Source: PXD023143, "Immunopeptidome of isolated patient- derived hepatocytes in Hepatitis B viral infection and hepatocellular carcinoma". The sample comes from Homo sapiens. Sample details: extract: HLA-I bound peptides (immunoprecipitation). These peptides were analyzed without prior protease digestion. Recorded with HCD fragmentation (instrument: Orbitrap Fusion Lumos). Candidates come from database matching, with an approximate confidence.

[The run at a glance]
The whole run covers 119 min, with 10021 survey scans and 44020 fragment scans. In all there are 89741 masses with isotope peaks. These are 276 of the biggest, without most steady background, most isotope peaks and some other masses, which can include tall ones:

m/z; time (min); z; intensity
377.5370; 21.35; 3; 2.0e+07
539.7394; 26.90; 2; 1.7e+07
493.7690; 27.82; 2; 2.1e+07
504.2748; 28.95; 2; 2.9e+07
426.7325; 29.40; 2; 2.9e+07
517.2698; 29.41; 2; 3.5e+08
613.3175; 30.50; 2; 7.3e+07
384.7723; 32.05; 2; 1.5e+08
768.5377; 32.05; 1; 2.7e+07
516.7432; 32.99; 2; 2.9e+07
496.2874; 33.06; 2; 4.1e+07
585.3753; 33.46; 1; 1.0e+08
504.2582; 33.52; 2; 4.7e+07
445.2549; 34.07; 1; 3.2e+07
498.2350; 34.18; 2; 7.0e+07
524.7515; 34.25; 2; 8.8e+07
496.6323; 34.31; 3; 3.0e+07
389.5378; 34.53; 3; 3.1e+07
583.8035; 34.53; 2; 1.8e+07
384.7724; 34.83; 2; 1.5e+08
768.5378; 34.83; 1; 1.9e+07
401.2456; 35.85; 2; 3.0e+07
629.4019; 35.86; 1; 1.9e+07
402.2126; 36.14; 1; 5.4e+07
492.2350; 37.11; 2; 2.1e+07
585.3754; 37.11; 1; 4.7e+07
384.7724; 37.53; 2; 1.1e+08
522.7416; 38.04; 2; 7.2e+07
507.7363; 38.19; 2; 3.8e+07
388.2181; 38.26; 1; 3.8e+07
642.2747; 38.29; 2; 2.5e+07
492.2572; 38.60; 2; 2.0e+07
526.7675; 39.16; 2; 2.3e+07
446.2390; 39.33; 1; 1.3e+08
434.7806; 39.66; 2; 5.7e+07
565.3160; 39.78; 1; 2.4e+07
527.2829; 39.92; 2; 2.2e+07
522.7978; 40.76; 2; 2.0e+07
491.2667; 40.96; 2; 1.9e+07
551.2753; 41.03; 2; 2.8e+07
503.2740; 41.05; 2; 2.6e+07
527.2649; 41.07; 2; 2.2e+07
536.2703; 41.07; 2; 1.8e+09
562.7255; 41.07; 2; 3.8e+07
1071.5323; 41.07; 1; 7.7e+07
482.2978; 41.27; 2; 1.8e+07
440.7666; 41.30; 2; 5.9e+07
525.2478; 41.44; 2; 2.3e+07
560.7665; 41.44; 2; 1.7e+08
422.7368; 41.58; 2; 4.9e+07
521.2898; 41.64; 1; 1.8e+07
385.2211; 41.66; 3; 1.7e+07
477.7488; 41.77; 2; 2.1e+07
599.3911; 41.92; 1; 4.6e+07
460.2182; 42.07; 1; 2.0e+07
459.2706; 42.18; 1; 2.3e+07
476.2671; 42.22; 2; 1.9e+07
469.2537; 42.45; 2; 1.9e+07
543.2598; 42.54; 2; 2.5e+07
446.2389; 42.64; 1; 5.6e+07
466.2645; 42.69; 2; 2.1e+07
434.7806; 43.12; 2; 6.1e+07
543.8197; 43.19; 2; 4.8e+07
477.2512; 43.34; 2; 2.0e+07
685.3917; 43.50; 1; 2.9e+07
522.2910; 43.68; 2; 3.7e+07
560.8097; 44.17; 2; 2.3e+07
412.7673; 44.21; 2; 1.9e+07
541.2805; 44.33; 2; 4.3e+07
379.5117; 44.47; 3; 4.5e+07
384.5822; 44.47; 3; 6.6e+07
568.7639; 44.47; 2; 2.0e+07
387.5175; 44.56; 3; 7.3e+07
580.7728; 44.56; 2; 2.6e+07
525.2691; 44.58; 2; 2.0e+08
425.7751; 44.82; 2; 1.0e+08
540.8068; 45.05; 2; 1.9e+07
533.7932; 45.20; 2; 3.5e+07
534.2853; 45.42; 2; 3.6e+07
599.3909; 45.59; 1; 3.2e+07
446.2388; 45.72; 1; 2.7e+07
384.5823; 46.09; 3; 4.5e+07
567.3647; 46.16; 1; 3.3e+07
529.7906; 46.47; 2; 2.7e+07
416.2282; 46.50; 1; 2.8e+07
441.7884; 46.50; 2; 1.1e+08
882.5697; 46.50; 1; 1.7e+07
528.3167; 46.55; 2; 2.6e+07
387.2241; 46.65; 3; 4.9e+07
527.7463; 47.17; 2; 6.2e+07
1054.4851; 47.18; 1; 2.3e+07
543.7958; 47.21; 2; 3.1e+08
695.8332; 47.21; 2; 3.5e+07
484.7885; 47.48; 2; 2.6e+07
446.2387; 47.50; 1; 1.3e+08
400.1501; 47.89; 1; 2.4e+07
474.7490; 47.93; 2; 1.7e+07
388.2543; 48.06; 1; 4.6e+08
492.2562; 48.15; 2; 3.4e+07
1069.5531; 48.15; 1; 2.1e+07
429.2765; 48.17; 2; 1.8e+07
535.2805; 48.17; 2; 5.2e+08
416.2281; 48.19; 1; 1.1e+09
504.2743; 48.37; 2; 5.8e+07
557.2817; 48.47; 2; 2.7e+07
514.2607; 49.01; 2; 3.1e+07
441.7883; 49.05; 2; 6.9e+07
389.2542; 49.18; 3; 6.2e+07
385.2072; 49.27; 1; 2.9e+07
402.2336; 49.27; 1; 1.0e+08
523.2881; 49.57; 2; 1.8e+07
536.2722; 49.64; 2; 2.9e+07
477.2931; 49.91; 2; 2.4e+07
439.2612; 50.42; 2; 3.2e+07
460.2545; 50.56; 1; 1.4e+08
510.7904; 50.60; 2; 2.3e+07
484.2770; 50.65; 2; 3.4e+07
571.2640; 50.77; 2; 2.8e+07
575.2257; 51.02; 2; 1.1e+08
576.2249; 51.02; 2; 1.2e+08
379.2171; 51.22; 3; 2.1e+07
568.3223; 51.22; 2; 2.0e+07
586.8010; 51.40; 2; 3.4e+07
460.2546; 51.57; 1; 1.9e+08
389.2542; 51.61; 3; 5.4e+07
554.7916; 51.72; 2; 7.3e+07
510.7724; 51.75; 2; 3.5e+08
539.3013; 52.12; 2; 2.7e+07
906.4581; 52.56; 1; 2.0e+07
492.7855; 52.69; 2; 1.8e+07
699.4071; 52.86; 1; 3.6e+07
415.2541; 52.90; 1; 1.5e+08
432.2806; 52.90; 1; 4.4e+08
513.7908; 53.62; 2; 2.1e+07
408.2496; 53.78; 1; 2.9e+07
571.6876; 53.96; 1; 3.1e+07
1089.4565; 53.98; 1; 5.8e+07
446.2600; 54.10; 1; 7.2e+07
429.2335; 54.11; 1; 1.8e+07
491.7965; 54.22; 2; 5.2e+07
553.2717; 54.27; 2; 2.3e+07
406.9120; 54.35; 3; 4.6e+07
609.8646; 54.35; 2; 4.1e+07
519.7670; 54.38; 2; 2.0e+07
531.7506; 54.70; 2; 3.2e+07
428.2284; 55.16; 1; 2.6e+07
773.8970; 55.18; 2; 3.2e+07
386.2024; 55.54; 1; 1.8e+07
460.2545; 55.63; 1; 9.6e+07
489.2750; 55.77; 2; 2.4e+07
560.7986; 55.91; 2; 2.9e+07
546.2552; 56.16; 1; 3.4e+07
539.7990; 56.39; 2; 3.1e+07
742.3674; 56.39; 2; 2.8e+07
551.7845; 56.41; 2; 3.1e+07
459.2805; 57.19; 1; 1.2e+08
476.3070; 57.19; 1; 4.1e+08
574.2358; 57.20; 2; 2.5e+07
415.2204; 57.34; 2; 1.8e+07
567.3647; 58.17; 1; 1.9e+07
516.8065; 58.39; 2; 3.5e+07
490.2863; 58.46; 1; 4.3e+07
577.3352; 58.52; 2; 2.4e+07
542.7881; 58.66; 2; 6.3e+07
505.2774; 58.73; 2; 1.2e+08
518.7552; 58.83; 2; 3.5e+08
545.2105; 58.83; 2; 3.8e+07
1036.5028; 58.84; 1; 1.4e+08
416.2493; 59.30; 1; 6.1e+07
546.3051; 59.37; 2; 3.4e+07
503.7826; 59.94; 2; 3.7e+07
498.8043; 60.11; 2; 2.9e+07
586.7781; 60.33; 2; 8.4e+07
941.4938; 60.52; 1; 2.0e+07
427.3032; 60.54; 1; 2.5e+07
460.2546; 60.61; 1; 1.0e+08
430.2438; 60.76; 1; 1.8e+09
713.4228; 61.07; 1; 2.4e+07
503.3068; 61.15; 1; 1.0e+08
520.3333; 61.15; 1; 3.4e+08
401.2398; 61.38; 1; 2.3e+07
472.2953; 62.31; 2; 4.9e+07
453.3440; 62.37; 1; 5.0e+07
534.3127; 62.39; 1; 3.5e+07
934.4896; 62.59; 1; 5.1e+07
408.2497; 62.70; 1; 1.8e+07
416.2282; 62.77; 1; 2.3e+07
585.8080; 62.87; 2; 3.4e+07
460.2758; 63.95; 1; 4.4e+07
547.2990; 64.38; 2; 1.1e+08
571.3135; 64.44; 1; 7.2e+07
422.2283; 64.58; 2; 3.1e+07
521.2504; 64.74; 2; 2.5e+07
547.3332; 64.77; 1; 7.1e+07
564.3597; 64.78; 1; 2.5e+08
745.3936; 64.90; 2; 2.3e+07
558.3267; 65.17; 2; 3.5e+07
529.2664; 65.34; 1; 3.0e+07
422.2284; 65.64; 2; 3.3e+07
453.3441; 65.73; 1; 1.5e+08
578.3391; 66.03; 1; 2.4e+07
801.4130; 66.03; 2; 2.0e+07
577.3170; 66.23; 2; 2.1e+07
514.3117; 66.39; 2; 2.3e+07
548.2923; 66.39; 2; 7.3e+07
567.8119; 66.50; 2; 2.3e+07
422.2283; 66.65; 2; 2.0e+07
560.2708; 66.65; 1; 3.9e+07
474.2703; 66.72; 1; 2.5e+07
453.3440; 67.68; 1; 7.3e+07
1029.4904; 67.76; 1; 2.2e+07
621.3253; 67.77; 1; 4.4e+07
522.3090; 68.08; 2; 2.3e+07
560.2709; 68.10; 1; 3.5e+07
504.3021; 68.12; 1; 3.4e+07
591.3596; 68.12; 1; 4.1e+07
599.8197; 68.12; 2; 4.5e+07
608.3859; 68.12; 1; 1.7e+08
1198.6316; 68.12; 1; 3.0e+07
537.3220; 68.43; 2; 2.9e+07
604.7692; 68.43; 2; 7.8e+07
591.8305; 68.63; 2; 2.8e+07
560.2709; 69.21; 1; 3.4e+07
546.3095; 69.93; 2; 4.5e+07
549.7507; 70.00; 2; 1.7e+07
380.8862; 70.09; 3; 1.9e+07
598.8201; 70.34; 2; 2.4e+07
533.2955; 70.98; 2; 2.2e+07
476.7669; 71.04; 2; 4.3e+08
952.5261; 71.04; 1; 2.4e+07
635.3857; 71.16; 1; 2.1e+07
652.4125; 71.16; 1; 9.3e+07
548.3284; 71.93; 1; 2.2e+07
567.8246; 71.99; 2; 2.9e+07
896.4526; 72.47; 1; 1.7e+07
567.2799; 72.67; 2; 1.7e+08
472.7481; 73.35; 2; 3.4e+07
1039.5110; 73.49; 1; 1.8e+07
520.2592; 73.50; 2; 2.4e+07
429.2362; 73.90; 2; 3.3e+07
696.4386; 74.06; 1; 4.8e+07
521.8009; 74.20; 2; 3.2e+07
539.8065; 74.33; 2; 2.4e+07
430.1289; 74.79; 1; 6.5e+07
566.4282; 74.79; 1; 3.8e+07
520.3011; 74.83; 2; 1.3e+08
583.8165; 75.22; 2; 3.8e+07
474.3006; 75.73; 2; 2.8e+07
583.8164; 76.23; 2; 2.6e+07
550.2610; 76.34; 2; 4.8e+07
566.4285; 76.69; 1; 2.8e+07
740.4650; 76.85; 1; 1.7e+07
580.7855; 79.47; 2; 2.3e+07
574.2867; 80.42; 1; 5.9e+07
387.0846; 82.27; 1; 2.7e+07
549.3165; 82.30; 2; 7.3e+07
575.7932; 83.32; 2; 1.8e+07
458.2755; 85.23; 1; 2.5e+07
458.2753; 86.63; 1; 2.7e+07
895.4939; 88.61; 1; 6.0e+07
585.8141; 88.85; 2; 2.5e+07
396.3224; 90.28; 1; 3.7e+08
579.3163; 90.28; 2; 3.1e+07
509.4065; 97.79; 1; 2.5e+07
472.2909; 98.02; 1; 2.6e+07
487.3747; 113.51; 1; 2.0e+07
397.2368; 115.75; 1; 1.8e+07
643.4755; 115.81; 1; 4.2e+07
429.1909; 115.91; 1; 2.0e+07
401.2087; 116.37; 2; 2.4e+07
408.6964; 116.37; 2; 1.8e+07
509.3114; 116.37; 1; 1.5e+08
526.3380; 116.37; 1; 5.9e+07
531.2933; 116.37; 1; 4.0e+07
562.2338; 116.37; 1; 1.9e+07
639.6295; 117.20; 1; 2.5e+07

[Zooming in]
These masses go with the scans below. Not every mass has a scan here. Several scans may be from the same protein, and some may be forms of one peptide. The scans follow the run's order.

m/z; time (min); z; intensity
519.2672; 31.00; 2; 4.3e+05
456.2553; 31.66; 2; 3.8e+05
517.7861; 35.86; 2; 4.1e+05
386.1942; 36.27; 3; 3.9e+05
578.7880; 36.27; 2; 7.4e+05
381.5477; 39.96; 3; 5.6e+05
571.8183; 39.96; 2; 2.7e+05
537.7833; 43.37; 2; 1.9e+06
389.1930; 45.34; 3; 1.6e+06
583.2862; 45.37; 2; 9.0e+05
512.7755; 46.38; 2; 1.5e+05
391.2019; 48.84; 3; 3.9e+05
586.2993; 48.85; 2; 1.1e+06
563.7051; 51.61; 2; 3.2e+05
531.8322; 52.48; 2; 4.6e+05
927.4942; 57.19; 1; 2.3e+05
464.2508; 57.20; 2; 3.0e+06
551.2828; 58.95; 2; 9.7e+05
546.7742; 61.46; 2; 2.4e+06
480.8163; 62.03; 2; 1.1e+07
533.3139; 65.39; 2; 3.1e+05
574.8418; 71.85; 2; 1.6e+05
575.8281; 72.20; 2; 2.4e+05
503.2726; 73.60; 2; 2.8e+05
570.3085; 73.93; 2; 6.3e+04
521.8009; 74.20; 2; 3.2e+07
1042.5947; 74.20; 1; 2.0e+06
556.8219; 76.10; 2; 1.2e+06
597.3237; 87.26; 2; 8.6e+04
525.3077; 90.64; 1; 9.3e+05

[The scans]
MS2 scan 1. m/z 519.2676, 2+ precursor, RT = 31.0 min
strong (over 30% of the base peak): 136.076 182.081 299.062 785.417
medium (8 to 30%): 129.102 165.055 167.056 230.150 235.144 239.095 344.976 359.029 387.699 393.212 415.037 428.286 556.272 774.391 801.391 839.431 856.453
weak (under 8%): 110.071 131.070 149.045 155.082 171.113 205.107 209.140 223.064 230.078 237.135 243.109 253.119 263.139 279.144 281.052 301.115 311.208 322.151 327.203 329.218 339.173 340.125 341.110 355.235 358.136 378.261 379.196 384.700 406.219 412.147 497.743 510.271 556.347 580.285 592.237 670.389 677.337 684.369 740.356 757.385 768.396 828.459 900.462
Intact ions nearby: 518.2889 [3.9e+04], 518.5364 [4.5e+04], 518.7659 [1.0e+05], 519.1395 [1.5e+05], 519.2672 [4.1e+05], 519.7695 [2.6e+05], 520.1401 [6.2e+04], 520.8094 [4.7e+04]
Explained peaks: {"136.076": "immonium Y", "182.081": "y1", "230.150": "b2", "253.119": "y2", "301.115": "int(NDA)", "311.208": "b3-H2O", "327.203": "int(VVQ)", "329.218": "b3", "358.136": "int(QND)", "384.700": "b7-NH3 2+", "393.212": "b7 2+", "428.286": "b4", "556.347": "b5", "592.237": "y5-H2O", "670.389": "b6", "768.396": "b7-NH3", "785.417": "b7", "828.459": "a8", "839.431": "b8-NH3", "856.453": "b8"}
Candidate peptides: {"TKVVQNDAY": "confident"}

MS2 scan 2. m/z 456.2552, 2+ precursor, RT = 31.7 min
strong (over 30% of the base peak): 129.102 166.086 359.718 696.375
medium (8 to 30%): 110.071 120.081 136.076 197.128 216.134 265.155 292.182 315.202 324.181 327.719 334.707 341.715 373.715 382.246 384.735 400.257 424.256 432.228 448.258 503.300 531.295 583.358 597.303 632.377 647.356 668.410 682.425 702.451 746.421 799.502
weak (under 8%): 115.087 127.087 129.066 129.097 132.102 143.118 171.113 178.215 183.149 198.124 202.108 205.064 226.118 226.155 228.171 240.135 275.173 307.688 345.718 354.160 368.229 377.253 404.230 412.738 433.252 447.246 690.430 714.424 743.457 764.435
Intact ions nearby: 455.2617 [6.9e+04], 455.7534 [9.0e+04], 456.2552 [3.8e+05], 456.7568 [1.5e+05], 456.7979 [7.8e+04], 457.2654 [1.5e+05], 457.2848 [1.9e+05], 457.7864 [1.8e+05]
Explained peaks: {"120.081": "immonium F", "166.086": "y1", "198.124": "b2-H2O", "216.134": "b2", "265.155": "y2", "315.202": "b3", "324.181": "b6 2+", "373.715": "b7 2+", "412.738": "y7 2+", "424.256": "parent-CH4SO 2+", "432.228": "int(VKGM(+15.99))", "447.246": "parent-H2O 2+", "583.358": "b6-CH4SO", "597.303": "y5", "632.377": "y6-CH4SO", "647.356": "b6", "682.425": "b7-CH4SO", "696.375": "y6", "746.421": "b7"}
Candidate peptides: {"SKVKGM(+15.99)VF": "confident"}

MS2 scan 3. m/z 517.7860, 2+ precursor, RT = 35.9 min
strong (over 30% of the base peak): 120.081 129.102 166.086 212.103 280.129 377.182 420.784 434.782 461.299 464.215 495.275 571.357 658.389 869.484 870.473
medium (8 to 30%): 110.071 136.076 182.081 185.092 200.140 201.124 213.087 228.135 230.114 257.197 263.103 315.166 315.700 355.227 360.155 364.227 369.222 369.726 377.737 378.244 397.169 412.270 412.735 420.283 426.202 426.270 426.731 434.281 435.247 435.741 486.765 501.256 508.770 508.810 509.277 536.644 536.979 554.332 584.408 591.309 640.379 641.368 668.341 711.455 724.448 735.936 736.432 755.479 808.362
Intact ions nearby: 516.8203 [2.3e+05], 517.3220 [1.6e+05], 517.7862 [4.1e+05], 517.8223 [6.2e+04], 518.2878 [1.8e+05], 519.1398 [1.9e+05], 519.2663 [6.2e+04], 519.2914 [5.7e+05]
Explained peaks: {"120.081": "immonium F", "166.086": "y1", "257.197": "b2", "263.103": "y2-NH3", "280.129": "y2", "315.166": "int(SNI)", "360.155": "y3-NH3", "369.222": "b7-H2O 2+", "377.182": "y3", "426.731": "b8-NH3 2+", "435.247": "b8 2+", "464.215": "y4", "509.277": "parent-NH3 2+", "554.332": "b5-NH3", "571.357": "b5", "640.379": "b6-H2O", "641.368": "b6-NH3", "658.389": "b6", "869.484": "b8"}
Candidate peptides: {"KKSNISPNF": "confident"}

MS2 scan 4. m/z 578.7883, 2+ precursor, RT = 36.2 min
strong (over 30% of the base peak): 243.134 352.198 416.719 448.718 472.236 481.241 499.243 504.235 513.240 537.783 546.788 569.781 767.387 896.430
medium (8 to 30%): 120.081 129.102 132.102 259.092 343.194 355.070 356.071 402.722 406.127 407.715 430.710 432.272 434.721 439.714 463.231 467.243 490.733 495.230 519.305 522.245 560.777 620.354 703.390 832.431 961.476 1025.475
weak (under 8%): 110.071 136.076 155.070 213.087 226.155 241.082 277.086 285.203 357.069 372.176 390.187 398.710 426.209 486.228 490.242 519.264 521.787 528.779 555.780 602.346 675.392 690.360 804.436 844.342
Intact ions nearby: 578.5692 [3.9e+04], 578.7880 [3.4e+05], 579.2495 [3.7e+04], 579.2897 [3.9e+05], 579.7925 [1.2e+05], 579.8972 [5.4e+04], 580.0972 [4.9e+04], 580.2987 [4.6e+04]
Explained peaks: {"120.081": "immonium F", "132.102": "y1", "243.134": "y2-H2O", "285.203": "b2", "372.176": "y3-H2O", "390.187": "y3", "406.127": "int(M(+15.99)EE)", "432.272": "b3", "439.714": "b7-H2O 2+", "448.718": "b7 2+", "504.235": "b8-H2O 2+", "513.240": "b8 2+", "519.305": "b4", "546.788": "parent-CH4SO 2+", "569.781": "parent-H2O 2+", "602.346": "b5-H2O", "620.354": "b5", "703.390": "b6-CH4SO", "767.387": "b6", "832.431": "b7-CH4SO", "896.430": "b7", "961.476": "b8-CH4SO", "1025.475": "b8"}
Candidate peptides: {"RKFSTM(+15.99)EEL": "confident"}

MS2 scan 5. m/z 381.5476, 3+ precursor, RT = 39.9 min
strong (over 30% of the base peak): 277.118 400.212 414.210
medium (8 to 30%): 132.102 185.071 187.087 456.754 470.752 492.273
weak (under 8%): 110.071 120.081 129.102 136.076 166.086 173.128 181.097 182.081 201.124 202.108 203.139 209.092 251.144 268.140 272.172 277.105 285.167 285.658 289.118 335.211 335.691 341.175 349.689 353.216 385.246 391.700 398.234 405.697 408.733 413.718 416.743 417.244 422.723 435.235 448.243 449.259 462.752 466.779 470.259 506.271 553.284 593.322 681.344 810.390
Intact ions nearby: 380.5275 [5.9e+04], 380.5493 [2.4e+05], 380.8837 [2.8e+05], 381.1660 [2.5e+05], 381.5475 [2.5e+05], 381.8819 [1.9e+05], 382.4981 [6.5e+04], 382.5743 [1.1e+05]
Explained peaks: {"132.102": "y1", "203.139": "y2", "268.140": "b2-NH3", "285.167": "b2", "285.658": "b4 2+", "341.175": "b5-NH3 2+", "349.689": "b5 2+", "405.697": "b6-NH3 2+", "414.210": "b6 2+", "470.752": "b7 2+", "506.271": "b8 2+", "553.284": "b4-NH3", "681.344": "b5-NH3", "810.390": "b6-NH3"}
Candidate peptides: {"RQREQEIAL": "confident"}

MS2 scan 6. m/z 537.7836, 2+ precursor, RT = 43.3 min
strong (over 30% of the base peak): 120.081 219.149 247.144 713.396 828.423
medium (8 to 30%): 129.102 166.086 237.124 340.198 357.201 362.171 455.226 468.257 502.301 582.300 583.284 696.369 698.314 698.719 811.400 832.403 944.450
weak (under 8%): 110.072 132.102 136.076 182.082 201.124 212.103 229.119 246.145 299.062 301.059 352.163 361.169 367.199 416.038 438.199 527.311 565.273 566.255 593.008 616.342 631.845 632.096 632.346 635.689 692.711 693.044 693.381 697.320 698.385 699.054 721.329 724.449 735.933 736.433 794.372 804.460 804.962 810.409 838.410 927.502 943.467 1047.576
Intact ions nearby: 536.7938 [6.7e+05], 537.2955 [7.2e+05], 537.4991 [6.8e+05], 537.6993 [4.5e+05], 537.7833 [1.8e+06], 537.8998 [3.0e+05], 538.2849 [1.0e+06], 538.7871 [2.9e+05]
Explained peaks: {"120.081": "immonium F", "132.102": "y1", "212.103": "int(PN)", "219.149": "a2", "229.119": "y2-NH3", "246.145": "y2", "247.144": "b2", "340.198": "int(PNK)", "357.201": "y6 2+", "362.171": "b3", "455.226": "int(DPNK)", "468.257": "int(PNKQ)", "502.301": "y4", "582.300": "int(PNKQN)", "616.342": "y5", "696.369": "y6-NH3", "713.396": "y6", "810.409": "y7-H2O", "828.423": "y7", "943.467": "b8"}
Candidate peptides: {"FVDPNKQNL": "confident"}

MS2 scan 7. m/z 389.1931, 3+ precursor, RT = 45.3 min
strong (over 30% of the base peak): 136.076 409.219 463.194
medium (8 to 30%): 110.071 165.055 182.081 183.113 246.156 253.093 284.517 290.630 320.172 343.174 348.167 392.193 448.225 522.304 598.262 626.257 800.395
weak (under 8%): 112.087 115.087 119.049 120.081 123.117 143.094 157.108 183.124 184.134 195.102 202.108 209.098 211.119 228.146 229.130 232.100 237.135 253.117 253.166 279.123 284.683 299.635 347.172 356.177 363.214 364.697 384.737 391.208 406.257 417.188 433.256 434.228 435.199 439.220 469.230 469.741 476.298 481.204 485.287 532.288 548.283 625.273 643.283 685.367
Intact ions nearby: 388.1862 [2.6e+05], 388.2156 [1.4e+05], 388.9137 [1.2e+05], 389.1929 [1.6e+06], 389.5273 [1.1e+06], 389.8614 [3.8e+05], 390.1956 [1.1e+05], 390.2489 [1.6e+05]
Explained peaks: {"110.071": "immonium H", "112.087": "immonium R-NH3", "136.076": "immonium Y", "182.081": "y1", "228.146": "int(RA)", "232.100": "b4-H2O 2+", "237.135": "int(VH)", "253.093": "int(HD)", "253.117": "y2", "348.167": "b3-H2O", "391.208": "y3-H2O", "392.193": "y3-NH3", "409.219": "y3", "433.256": "int(YIR)", "448.225": "b7-H2O 2+", "463.194": "b4-H2O", "469.230": "y7 2+", "481.204": "b4", "522.304": "y4", "548.283": "int(DYIR)", "626.257": "b5-H2O", "685.367": "y5", "800.395": "y6"}
Candidate peptides: {"EVHDYIRAY": "confident"}

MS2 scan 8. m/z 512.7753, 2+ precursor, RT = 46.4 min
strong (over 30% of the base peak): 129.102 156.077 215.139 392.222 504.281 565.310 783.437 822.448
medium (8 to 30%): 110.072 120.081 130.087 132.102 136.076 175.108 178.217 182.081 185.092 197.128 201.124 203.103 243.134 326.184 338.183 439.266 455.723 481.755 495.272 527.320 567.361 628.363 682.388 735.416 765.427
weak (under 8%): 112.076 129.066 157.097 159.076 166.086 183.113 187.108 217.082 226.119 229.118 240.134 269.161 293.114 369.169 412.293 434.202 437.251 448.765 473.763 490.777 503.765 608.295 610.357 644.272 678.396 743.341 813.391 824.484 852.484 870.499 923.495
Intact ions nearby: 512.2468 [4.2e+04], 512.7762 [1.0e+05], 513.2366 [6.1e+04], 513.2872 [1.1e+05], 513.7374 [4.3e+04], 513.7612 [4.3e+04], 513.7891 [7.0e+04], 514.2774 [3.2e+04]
Explained peaks: {"136.076": "immonium Y", "175.108": "a2", "182.081": "y1", "185.092": "b2-H2O", "203.103": "b2", "338.183": "y2", "437.251": "y3", "503.765": "parent-H2O 2+", "565.310": "y4", "678.396": "y5", "735.416": "y6", "822.448": "y7", "923.495": "y8"}
Candidate peptides: {"TTSGIQVRY": "confident"}

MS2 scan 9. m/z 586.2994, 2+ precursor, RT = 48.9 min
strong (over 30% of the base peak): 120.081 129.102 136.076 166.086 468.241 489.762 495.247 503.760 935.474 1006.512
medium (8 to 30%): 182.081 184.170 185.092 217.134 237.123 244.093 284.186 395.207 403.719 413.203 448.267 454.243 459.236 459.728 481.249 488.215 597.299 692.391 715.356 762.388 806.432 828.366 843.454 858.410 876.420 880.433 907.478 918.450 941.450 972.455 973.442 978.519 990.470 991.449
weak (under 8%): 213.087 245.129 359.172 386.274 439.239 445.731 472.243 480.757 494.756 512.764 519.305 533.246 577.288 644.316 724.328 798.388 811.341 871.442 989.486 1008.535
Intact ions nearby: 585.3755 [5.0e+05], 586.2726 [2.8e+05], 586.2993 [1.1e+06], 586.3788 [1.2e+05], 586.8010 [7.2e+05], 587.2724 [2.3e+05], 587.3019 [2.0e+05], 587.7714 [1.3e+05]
Explained peaks: {"120.081": "immonium F", "136.076": "immonium Y", "166.086": "y1", "217.134": "int(PF-CO)", "237.123": "y2", "244.093": "int(NE)", "245.129": "int(PF)", "359.172": "int(PFN)", "395.207": "b6-NH3 2+", "403.719": "b6 2+", "448.267": "b3", "459.236": "b7-H2O 2+", "459.728": "b7-NH3 2+", "468.241": "b7 2+", "488.215": "int(PFNE)", "494.756": "b8-H2O 2+", "495.247": "b8-NH3 2+", "503.760": "b8 2+", "577.288": "parent-H2O 2+", "692.391": "b5", "724.328": "y6", "806.432": "b6", "880.433": "y7", "907.478": "a7", "918.450": "b7-NH3", "935.474": "b7", "978.519": "a8", "989.486": "b8-NH3", "1006.512": "b8", "1008.535": "y8"}
Candidate peptides: {"YKRPFNEAF": "confident"}
Likely also present: ETIDRFNNY [z=2] - y1 182.081, y6 828.366, b7 876.420, y7 941.450, b8 990.470

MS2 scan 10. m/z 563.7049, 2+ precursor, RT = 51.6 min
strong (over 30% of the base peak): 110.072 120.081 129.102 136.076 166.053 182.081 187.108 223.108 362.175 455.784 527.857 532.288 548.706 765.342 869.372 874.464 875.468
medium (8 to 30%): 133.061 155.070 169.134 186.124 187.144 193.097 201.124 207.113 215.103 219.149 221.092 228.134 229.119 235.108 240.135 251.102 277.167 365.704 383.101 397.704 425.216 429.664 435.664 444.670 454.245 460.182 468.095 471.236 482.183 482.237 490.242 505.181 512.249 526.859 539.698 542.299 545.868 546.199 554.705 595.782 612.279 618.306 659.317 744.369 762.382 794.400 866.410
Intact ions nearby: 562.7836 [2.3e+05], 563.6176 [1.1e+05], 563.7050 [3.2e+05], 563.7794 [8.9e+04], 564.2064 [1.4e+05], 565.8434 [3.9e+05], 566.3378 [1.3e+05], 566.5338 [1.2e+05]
Explained peaks: -
Candidate peptides: none found

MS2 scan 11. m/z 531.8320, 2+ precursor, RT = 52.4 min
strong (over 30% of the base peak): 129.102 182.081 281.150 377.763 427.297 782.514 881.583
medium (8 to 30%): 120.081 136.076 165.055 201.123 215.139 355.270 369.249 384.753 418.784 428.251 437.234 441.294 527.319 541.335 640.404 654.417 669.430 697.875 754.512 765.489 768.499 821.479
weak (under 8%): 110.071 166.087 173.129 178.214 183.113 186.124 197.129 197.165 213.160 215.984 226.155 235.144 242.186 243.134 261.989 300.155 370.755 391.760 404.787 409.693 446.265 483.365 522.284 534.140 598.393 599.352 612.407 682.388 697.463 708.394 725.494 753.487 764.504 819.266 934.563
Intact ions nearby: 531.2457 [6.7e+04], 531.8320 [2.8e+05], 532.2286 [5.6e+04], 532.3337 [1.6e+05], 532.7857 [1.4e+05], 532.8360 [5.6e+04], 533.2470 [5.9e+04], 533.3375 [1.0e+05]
Explained peaks: {"136.076": "immonium Y", "182.081": "y1", "242.186": "b2", "281.150": "y2", "300.155": "int(DAI)", "355.270": "b3", "391.760": "b7 2+", "428.251": "int(LKDA)", "441.294": "b8 2+", "483.365": "b4", "598.393": "b5", "669.430": "b6", "708.394": "y6", "764.504": "b7-H2O", "765.489": "b7-NH3", "782.514": "b7", "821.479": "y7", "881.583": "b8", "934.563": "y8"}
Candidate peptides: {"KLLKDAIVY": "confident"}

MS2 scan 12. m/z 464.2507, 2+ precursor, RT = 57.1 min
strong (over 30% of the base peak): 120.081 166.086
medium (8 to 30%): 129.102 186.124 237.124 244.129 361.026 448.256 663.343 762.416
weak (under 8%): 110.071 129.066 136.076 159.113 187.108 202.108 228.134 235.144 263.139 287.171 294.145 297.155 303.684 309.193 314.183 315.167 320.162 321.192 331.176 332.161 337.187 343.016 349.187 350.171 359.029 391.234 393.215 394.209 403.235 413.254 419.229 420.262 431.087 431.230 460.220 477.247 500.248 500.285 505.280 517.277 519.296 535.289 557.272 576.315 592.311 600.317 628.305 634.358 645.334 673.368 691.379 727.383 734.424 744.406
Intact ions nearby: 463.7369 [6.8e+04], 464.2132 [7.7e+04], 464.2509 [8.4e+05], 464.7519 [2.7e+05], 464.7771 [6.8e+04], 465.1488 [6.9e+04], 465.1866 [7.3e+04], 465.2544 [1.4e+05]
Explained peaks: {"120.081": "immonium F", "129.066": "int(GA)", "136.076": "immonium Y", "159.113": "int(VS-CO)", "166.086": "y1", "186.124": "b2", "187.108": "int(VS)", "228.134": "int(VGA)", "235.144": "int(YV-CO)", "237.124": "y2", "244.129": "int(SVG)", "263.139": "int(YV)", "294.145": "y3", "315.167": "int(SVGA)", "321.192": "a3", "331.176": "b3-H2O", "332.161": "b3-NH3", "337.187": "b7-H2O 2+", "349.187": "b3", "350.171": "int(YVS)", "391.234": "int(KYV)", "393.215": "y4", "420.262": "a4", "431.230": "b4-NH3", "448.256": "b4", "517.277": "b5-H2O", "535.289": "b5", "634.358": "b6", "673.368": "b7-H2O", "691.379": "b7", "734.424": "a8", "744.406": "b8-H2O", "762.416": "b8"}
Candidate peptides: {"GKYVSVGAF": "confident"}

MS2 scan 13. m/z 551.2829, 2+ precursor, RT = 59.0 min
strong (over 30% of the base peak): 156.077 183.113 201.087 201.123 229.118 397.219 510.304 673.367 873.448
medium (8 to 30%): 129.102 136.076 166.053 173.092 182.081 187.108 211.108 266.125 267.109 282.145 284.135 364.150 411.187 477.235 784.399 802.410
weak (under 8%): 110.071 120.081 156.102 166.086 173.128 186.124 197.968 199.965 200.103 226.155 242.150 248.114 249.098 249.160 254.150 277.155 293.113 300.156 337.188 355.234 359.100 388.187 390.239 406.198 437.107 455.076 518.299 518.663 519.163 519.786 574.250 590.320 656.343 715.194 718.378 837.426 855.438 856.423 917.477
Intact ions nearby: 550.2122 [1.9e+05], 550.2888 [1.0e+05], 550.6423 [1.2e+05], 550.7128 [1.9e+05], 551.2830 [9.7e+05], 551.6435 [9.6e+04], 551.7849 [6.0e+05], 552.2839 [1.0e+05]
Explained peaks: {"110.071": "immonium H", "136.076": "immonium Y", "156.077": "y1", "173.092": "int(AE-CO)", "201.087": "int(AE)", "201.123": "a2", "211.108": "b2-H2O", "229.118": "b2", "242.150": "int(LQ)", "249.160": "int(YL-CO)", "266.125": "y2-H2O", "267.109": "y2-NH3", "277.155": "int(YL)", "282.145": "b3-H2O", "284.135": "y2", "293.113": "int(EY)", "300.156": "b3", "337.188": "y5 2+", "355.234": "int(LLQ)", "364.150": "int(AEY)", "388.187": "int(EYL-H2O)", "390.239": "int(YLL)", "397.219": "y3", "406.198": "int(EYL)", "411.187": "b4-H2O", "477.235": "int(AEYL)", "510.304": "y4", "518.299": "int(YLLQ)", "574.250": "b5-H2O", "656.343": "y5-NH3", "673.367": "y5", "784.399": "y6-H2O", "802.410": "y6", "855.438": "y7-H2O", "856.423": "y7-NH3", "873.448": "y7"}
Candidate peptides: {"EVAEYLLQH": "confident"}

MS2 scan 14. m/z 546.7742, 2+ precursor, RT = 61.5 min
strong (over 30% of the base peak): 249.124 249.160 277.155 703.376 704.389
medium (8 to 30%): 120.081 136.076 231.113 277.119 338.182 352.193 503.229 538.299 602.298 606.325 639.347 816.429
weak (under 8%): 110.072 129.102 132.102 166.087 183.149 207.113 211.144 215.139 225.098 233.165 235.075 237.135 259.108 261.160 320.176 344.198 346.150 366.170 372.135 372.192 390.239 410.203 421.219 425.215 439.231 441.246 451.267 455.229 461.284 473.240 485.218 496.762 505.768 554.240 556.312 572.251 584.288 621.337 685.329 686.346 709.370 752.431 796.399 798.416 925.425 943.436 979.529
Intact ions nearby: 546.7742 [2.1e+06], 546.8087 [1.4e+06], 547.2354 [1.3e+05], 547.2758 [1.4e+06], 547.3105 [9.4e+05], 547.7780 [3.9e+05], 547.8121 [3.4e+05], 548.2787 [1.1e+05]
Explained peaks: {"110.072": "immonium H", "120.081": "immonium F", "132.102": "y1", "215.139": "y2-CH4SO", "249.124": "a2", "259.108": "b2-H2O", "277.119": "b2", "338.182": "int(TVH)", "366.170": "y3", "372.135": "int(HSM(+15.99))", "372.192": "b3-H2O", "425.215": "int(TVHS)", "439.231": "y4-CH4SO", "451.267": "int(ITVH)", "473.240": "b4-H2O", "485.218": "y4-H2O", "503.229": "y4", "538.299": "y5-CH4SO", "584.288": "y5-H2O", "602.298": "y5", "639.347": "y6-CH4SO", "685.329": "y6-H2O", "709.370": "b6-H2O", "752.431": "y7-CH4SO", "796.399": "b7-H2O", "798.416": "y7-H2O", "816.429": "y7", "943.436": "b8-H2O"}
Candidate peptides: {"EFITVHSM(+15.99)L": "confident"}
Likely also present: IYIPPTNKF [z=2] - y1 166.087, b2 277.155, b3 390.239, y5 606.325, y6 703.376, y8 979.529

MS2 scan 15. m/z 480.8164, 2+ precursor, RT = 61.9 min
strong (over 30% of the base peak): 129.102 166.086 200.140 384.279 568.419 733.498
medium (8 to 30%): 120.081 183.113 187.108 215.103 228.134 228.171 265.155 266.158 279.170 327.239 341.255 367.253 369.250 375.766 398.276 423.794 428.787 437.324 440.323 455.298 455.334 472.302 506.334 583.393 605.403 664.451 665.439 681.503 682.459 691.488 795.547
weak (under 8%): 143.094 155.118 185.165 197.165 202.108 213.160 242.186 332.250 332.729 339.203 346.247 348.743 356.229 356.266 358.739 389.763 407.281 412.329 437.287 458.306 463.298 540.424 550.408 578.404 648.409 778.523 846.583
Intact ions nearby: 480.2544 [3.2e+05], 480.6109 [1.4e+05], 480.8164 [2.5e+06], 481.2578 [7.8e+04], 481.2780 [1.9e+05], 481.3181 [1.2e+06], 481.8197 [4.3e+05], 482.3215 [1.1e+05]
Explained peaks: {"120.081": "immonium F", "166.086": "y1", "185.165": "int(VL-CO)", "200.140": "a2", "213.160": "int(VL)", "228.134": "b2", "228.171": "int(KV)", "242.186": "int(LK)", "279.170": "y2", "327.239": "int(VKV)", "332.729": "b6-H2O 2+", "339.203": "b3-NH3", "341.255": "int(LKV)", "356.229": "b3", "356.266": "int(KVK)", "358.739": "y6-NH3 2+", "367.253": "y6 2+", "389.763": "b7-NH3 2+", "398.276": "b7 2+", "423.794": "y7 2+", "437.287": "b4-H2O", "440.323": "int(VKVL)", "455.298": "b4", "455.334": "int(KVKV)", "472.302": "parent-NH3 2+", "506.334": "y4", "583.393": "b5", "605.403": "y5", "664.451": "b6-H2O", "665.439": "b6-NH3", "682.459": "b6", "733.498": "y6", "778.523": "b7-NH3", "795.547": "b7", "846.583": "y7"}
Candidate peptides: {"NLKVKVLF": "confident"}

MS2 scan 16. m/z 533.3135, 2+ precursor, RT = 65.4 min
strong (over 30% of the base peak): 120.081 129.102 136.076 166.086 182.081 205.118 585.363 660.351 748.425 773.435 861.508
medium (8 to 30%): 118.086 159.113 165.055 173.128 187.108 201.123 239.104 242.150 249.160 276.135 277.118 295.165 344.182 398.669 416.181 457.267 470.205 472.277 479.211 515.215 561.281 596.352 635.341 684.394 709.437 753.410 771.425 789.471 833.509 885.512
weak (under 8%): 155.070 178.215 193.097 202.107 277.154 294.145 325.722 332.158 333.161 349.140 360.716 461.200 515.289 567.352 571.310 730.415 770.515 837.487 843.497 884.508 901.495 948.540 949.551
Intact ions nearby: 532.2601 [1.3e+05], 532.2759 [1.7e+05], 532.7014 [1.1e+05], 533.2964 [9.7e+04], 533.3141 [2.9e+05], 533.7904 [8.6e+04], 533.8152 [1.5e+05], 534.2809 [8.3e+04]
Explained peaks: {"118.086": "y1", "136.076": "immonium Y", "187.108": "y2-H2O", "205.118": "y2", "249.160": "a2", "277.154": "b2", "344.182": "int(TEL)", "457.267": "int(TELI)", "472.277": "int(IKTE)", "635.341": "b5", "730.415": "b6-H2O", "748.425": "b6", "789.471": "y7", "833.509": "a7", "843.497": "b7-H2O", "861.508": "b7", "948.540": "b8", "949.551": "b8 13C"}
Candidate peptides: {"YIKTELISV": "fairly confident"}

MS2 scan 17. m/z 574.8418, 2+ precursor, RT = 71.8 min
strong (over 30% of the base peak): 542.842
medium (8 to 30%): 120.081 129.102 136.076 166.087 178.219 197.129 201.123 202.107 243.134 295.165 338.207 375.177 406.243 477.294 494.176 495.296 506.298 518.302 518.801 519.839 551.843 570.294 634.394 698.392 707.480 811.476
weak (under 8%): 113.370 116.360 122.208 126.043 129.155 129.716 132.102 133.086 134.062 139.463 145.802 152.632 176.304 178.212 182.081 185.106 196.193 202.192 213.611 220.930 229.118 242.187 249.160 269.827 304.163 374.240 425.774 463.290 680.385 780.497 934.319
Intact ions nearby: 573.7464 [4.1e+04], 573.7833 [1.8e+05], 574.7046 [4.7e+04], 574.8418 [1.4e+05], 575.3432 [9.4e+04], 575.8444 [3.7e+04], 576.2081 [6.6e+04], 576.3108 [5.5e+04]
Explained peaks: {"132.102": "y1", "136.076": "immonium Y", "197.129": "a2", "295.165": "y2", "338.207": "b3", "374.240": "y6-CH4SO 2+", "406.243": "y6 2+", "506.298": "y4-CH4SO", "542.842": "parent-CH4SO 2+", "570.294": "y4", "634.394": "y5-CH4SO", "698.392": "y5", "707.480": "b6", "811.476": "y6"}
Candidate peptides: {"(-17.03)-QLLLKKM(+15.99)YL": "confident"}

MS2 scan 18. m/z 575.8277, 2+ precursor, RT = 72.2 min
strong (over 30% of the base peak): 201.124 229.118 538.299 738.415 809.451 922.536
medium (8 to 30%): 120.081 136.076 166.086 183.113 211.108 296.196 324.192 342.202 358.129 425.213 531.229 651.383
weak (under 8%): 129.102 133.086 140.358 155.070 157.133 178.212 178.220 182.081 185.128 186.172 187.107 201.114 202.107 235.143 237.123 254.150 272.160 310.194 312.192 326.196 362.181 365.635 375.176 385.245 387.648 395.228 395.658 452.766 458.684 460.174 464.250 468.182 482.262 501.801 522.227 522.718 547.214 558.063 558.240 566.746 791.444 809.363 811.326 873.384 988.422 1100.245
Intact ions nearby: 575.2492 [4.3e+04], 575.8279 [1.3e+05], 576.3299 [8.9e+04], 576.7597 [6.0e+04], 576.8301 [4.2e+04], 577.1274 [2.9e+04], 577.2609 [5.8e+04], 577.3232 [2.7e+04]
Explained peaks: {"136.076": "immonium Y", "157.133": "int(IA-CO)", "182.081": "y1", "185.128": "int(IA)", "201.124": "a2", "211.108": "b2-H2O", "229.118": "b2", "254.150": "int(IAS-H2O)", "272.160": "int(IAS)", "324.192": "b3-H2O", "326.196": "y5 2+", "342.202": "b3", "385.245": "int(IASI)", "395.228": "b4-H2O", "425.213": "y3", "452.766": "y8-H2O 2+", "482.262": "b5-H2O", "538.299": "y4", "651.383": "y5", "738.415": "y6", "791.444": "y7-H2O", "809.451": "y7", "922.536": "y8"}
Candidate peptides: {"EVIASIISRY": "confident"}

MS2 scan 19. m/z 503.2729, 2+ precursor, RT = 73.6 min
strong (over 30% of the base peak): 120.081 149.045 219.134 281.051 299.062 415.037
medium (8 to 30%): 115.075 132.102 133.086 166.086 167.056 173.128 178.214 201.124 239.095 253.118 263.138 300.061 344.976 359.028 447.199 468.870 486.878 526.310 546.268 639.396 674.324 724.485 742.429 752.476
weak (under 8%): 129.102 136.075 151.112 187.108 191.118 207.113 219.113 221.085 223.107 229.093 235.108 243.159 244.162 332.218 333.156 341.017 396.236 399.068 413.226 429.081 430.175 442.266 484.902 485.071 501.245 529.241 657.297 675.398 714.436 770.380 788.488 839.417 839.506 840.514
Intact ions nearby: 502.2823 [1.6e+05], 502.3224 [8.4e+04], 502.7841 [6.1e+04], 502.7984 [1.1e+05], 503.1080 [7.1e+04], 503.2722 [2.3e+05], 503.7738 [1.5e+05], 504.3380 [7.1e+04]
Explained peaks: {"120.081": "immonium F", "132.102": "y1", "191.118": "a2", "201.124": "y2-H2O", "219.113": "b2", "219.134": "y2", "332.218": "y3", "333.156": "b3", "430.175": "b4-NH3", "442.266": "y4-H2O", "447.199": "b4", "529.241": "b5-NH3", "546.268": "b5", "657.297": "b6-NH3", "674.324": "b6", "770.380": "b7-NH3"}
Candidate peptides: {"FANNVQLSL": "confident"}

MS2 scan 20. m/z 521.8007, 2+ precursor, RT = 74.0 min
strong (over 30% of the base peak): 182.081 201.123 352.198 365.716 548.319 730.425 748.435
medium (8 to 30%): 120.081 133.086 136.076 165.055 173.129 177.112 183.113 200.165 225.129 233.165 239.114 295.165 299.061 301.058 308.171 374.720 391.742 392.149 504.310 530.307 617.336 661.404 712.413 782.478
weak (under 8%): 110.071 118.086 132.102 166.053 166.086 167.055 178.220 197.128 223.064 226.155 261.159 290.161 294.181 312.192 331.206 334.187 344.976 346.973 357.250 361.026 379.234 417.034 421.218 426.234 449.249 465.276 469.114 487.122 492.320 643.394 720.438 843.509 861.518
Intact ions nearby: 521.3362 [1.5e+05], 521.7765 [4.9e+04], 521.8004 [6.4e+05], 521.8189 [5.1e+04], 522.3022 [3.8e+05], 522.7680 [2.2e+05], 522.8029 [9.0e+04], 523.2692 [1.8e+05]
Explained peaks: {"110.071": "immonium H", "136.076": "immonium Y", "173.129": "int(IS-CO)", "182.081": "y1", "183.113": "int(IS-H2O)", "197.128": "int(PV)", "201.123": "int(IS)", "225.129": "b4 2+", "239.114": "b2", "294.181": "int(TIP-H2O)", "295.165": "y2", "312.192": "int(TIP)", "331.206": "b6 2+", "334.187": "b3-H2O", "352.198": "b3", "365.716": "b7-H2O 2+", "374.720": "b7 2+", "449.249": "b4", "530.307": "b5-H2O", "548.319": "b5", "643.394": "b6-H2O", "661.404": "b6", "720.438": "a7", "730.425": "b7-H2O", "748.435": "b7", "843.509": "b8-H2O", "861.518": "b8"}
Candidate peptides: {"HTIPVISLY": "confident"}

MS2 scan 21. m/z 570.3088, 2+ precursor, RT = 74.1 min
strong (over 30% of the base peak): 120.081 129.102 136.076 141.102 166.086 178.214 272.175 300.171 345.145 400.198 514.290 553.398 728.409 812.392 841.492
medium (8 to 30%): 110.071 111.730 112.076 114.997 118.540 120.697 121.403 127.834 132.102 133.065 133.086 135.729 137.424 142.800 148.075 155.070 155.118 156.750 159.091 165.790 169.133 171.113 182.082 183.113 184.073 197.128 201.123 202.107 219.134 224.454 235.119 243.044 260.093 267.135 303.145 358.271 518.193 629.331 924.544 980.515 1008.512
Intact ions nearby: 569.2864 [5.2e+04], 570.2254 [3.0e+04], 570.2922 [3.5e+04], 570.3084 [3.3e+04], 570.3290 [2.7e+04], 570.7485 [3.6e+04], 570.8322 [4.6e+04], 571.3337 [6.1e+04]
Explained peaks: -
Candidate peptides: none found

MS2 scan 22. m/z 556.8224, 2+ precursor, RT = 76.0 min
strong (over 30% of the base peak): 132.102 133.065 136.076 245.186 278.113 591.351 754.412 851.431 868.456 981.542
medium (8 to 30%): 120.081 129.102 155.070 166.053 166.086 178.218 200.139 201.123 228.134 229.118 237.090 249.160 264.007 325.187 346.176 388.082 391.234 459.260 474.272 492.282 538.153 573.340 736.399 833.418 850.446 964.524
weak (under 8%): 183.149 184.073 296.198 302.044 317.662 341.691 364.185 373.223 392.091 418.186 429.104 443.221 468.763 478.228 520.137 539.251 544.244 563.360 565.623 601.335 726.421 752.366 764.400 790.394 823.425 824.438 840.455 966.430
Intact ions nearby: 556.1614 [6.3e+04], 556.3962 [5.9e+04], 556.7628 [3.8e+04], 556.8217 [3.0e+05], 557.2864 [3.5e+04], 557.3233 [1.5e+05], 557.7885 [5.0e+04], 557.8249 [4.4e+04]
Explained peaks: {"132.102": "y1", "136.076": "immonium Y", "200.139": "int(NL-CO)", "201.123": "int(VT)", "228.134": "int(NL)", "245.186": "y2", "278.113": "int(YN)", "346.176": "int(YVT-H2O)", "364.185": "int(YVT)", "373.223": "b3-H2O", "391.234": "b3", "474.272": "b4-H2O", "478.228": "int(TVYN)", "492.282": "b4", "573.340": "b5-H2O", "591.351": "b5", "726.421": "a6", "736.399": "b6-H2O", "754.412": "b6", "850.446": "b7-H2O", "851.431": "b7-NH3", "868.456": "b7", "981.542": "b8"}
Candidate peptides: {"KYVTVYNLI": "confident"}

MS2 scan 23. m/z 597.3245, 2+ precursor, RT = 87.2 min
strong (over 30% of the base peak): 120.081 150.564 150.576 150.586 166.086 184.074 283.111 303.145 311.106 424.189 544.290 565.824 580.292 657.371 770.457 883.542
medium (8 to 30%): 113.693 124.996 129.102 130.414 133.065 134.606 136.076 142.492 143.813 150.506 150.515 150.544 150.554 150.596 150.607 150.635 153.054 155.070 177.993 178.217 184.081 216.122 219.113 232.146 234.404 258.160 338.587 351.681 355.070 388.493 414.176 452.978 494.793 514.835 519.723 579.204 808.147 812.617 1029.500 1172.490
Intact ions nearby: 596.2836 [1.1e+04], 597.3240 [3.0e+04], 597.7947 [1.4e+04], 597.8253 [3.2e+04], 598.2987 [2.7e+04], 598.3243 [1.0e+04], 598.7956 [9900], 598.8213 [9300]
Explained peaks: {"120.081": "immonium F", "136.076": "immonium Y", "166.086": "y1", "283.111": "a2", "303.145": "y2", "311.106": "b2", "414.176": "y3-NH3", "424.189": "b3", "544.290": "y4", "657.371": "y5", "770.457": "y6", "883.542": "y7"}
Candidate peptides: {"M(+15.99)YLLILQHF": "confident"}

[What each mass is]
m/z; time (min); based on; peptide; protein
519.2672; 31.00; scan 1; TKVVQNDAY; POLDIP3
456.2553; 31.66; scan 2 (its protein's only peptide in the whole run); SKVKGM(+15.99)VF; DDX21 (rests on one peptide)
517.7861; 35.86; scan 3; KKSNISPNF; DUSP7 (or a close relative)
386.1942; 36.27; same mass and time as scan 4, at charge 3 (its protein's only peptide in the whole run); RKFSTM(+15.99)EEL; NCK1 (rests on one peptide)
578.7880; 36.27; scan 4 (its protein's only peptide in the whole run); RKFSTM(+15.99)EEL; NCK1 (rests on one peptide)
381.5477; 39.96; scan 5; RQREQEIAL; GIGYF2
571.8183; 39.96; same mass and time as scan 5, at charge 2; RQREQEIAL; GIGYF2
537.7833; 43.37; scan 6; FVDPNKQNL; CPS1
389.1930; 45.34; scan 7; EVHDYIRAY; GIGYF2
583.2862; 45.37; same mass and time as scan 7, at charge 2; EVHDYIRAY; GIGYF2
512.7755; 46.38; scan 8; TTSGIQVRY; AP1M1
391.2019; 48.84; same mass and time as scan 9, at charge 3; YKRPFNEAF; SPTLC2
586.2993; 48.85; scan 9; YKRPFNEAF; SPTLC2
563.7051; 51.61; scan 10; unassigned; -
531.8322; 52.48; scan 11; KLLKDAIVY; SPTLC2
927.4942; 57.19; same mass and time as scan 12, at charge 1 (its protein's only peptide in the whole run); GKYVSVGAF; TMEM222 (rests on one peptide)
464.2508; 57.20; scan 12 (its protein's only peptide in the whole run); GKYVSVGAF; TMEM222 (rests on one peptide)
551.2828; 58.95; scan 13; EVAEYLLQH; TNKS2
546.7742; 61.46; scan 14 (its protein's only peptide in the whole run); EFITVHSM(+15.99)L; TGFBRAP1 (rests on one peptide)
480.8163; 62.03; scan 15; NLKVKVLF; STAT1
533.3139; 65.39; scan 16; YIKTELISV; STAT1
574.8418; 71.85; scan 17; (-17.03)-QLLLKKM(+15.99)YL; STAT1
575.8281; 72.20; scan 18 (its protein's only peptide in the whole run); EVIASIISRY; MTERF1 (rests on one peptide)
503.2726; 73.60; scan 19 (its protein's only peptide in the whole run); FANNVQLSL; INSIG1 (rests on one peptide)
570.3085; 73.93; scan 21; unassigned; -
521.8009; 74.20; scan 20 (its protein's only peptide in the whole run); HTIPVISLY; AGXT (rests on one peptide)
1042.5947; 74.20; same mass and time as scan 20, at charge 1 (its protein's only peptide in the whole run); HTIPVISLY; AGXT (rests on one peptide)
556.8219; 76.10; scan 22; KYVTVYNLI; USP8
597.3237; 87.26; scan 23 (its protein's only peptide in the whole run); M(+15.99)YLLILQHF; NOD2 (rests on one peptide)
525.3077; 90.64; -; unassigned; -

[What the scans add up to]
- Scans 5 and 7: 2 peptides of GRB10-interacting GYF protein 2 (GIGYF2, Q6Y7W6). These scans cover residues 796-804 and 1169-1177 of its 1299 residues.
- Scans 9 and 11: 2 peptides of Serine palmitoyltransferase 2 (SPTLC2, O15270). These scans cover residues 55-63 and 290-298 of its 562 residues.
- Scans 15, 16 and 17: 3 peptides of Signal transducer and activator of transcription 1-alpha/beta (STAT1, P42224). These scans cover residues 196-204, 357-364 and 701-709 of its 750 residues.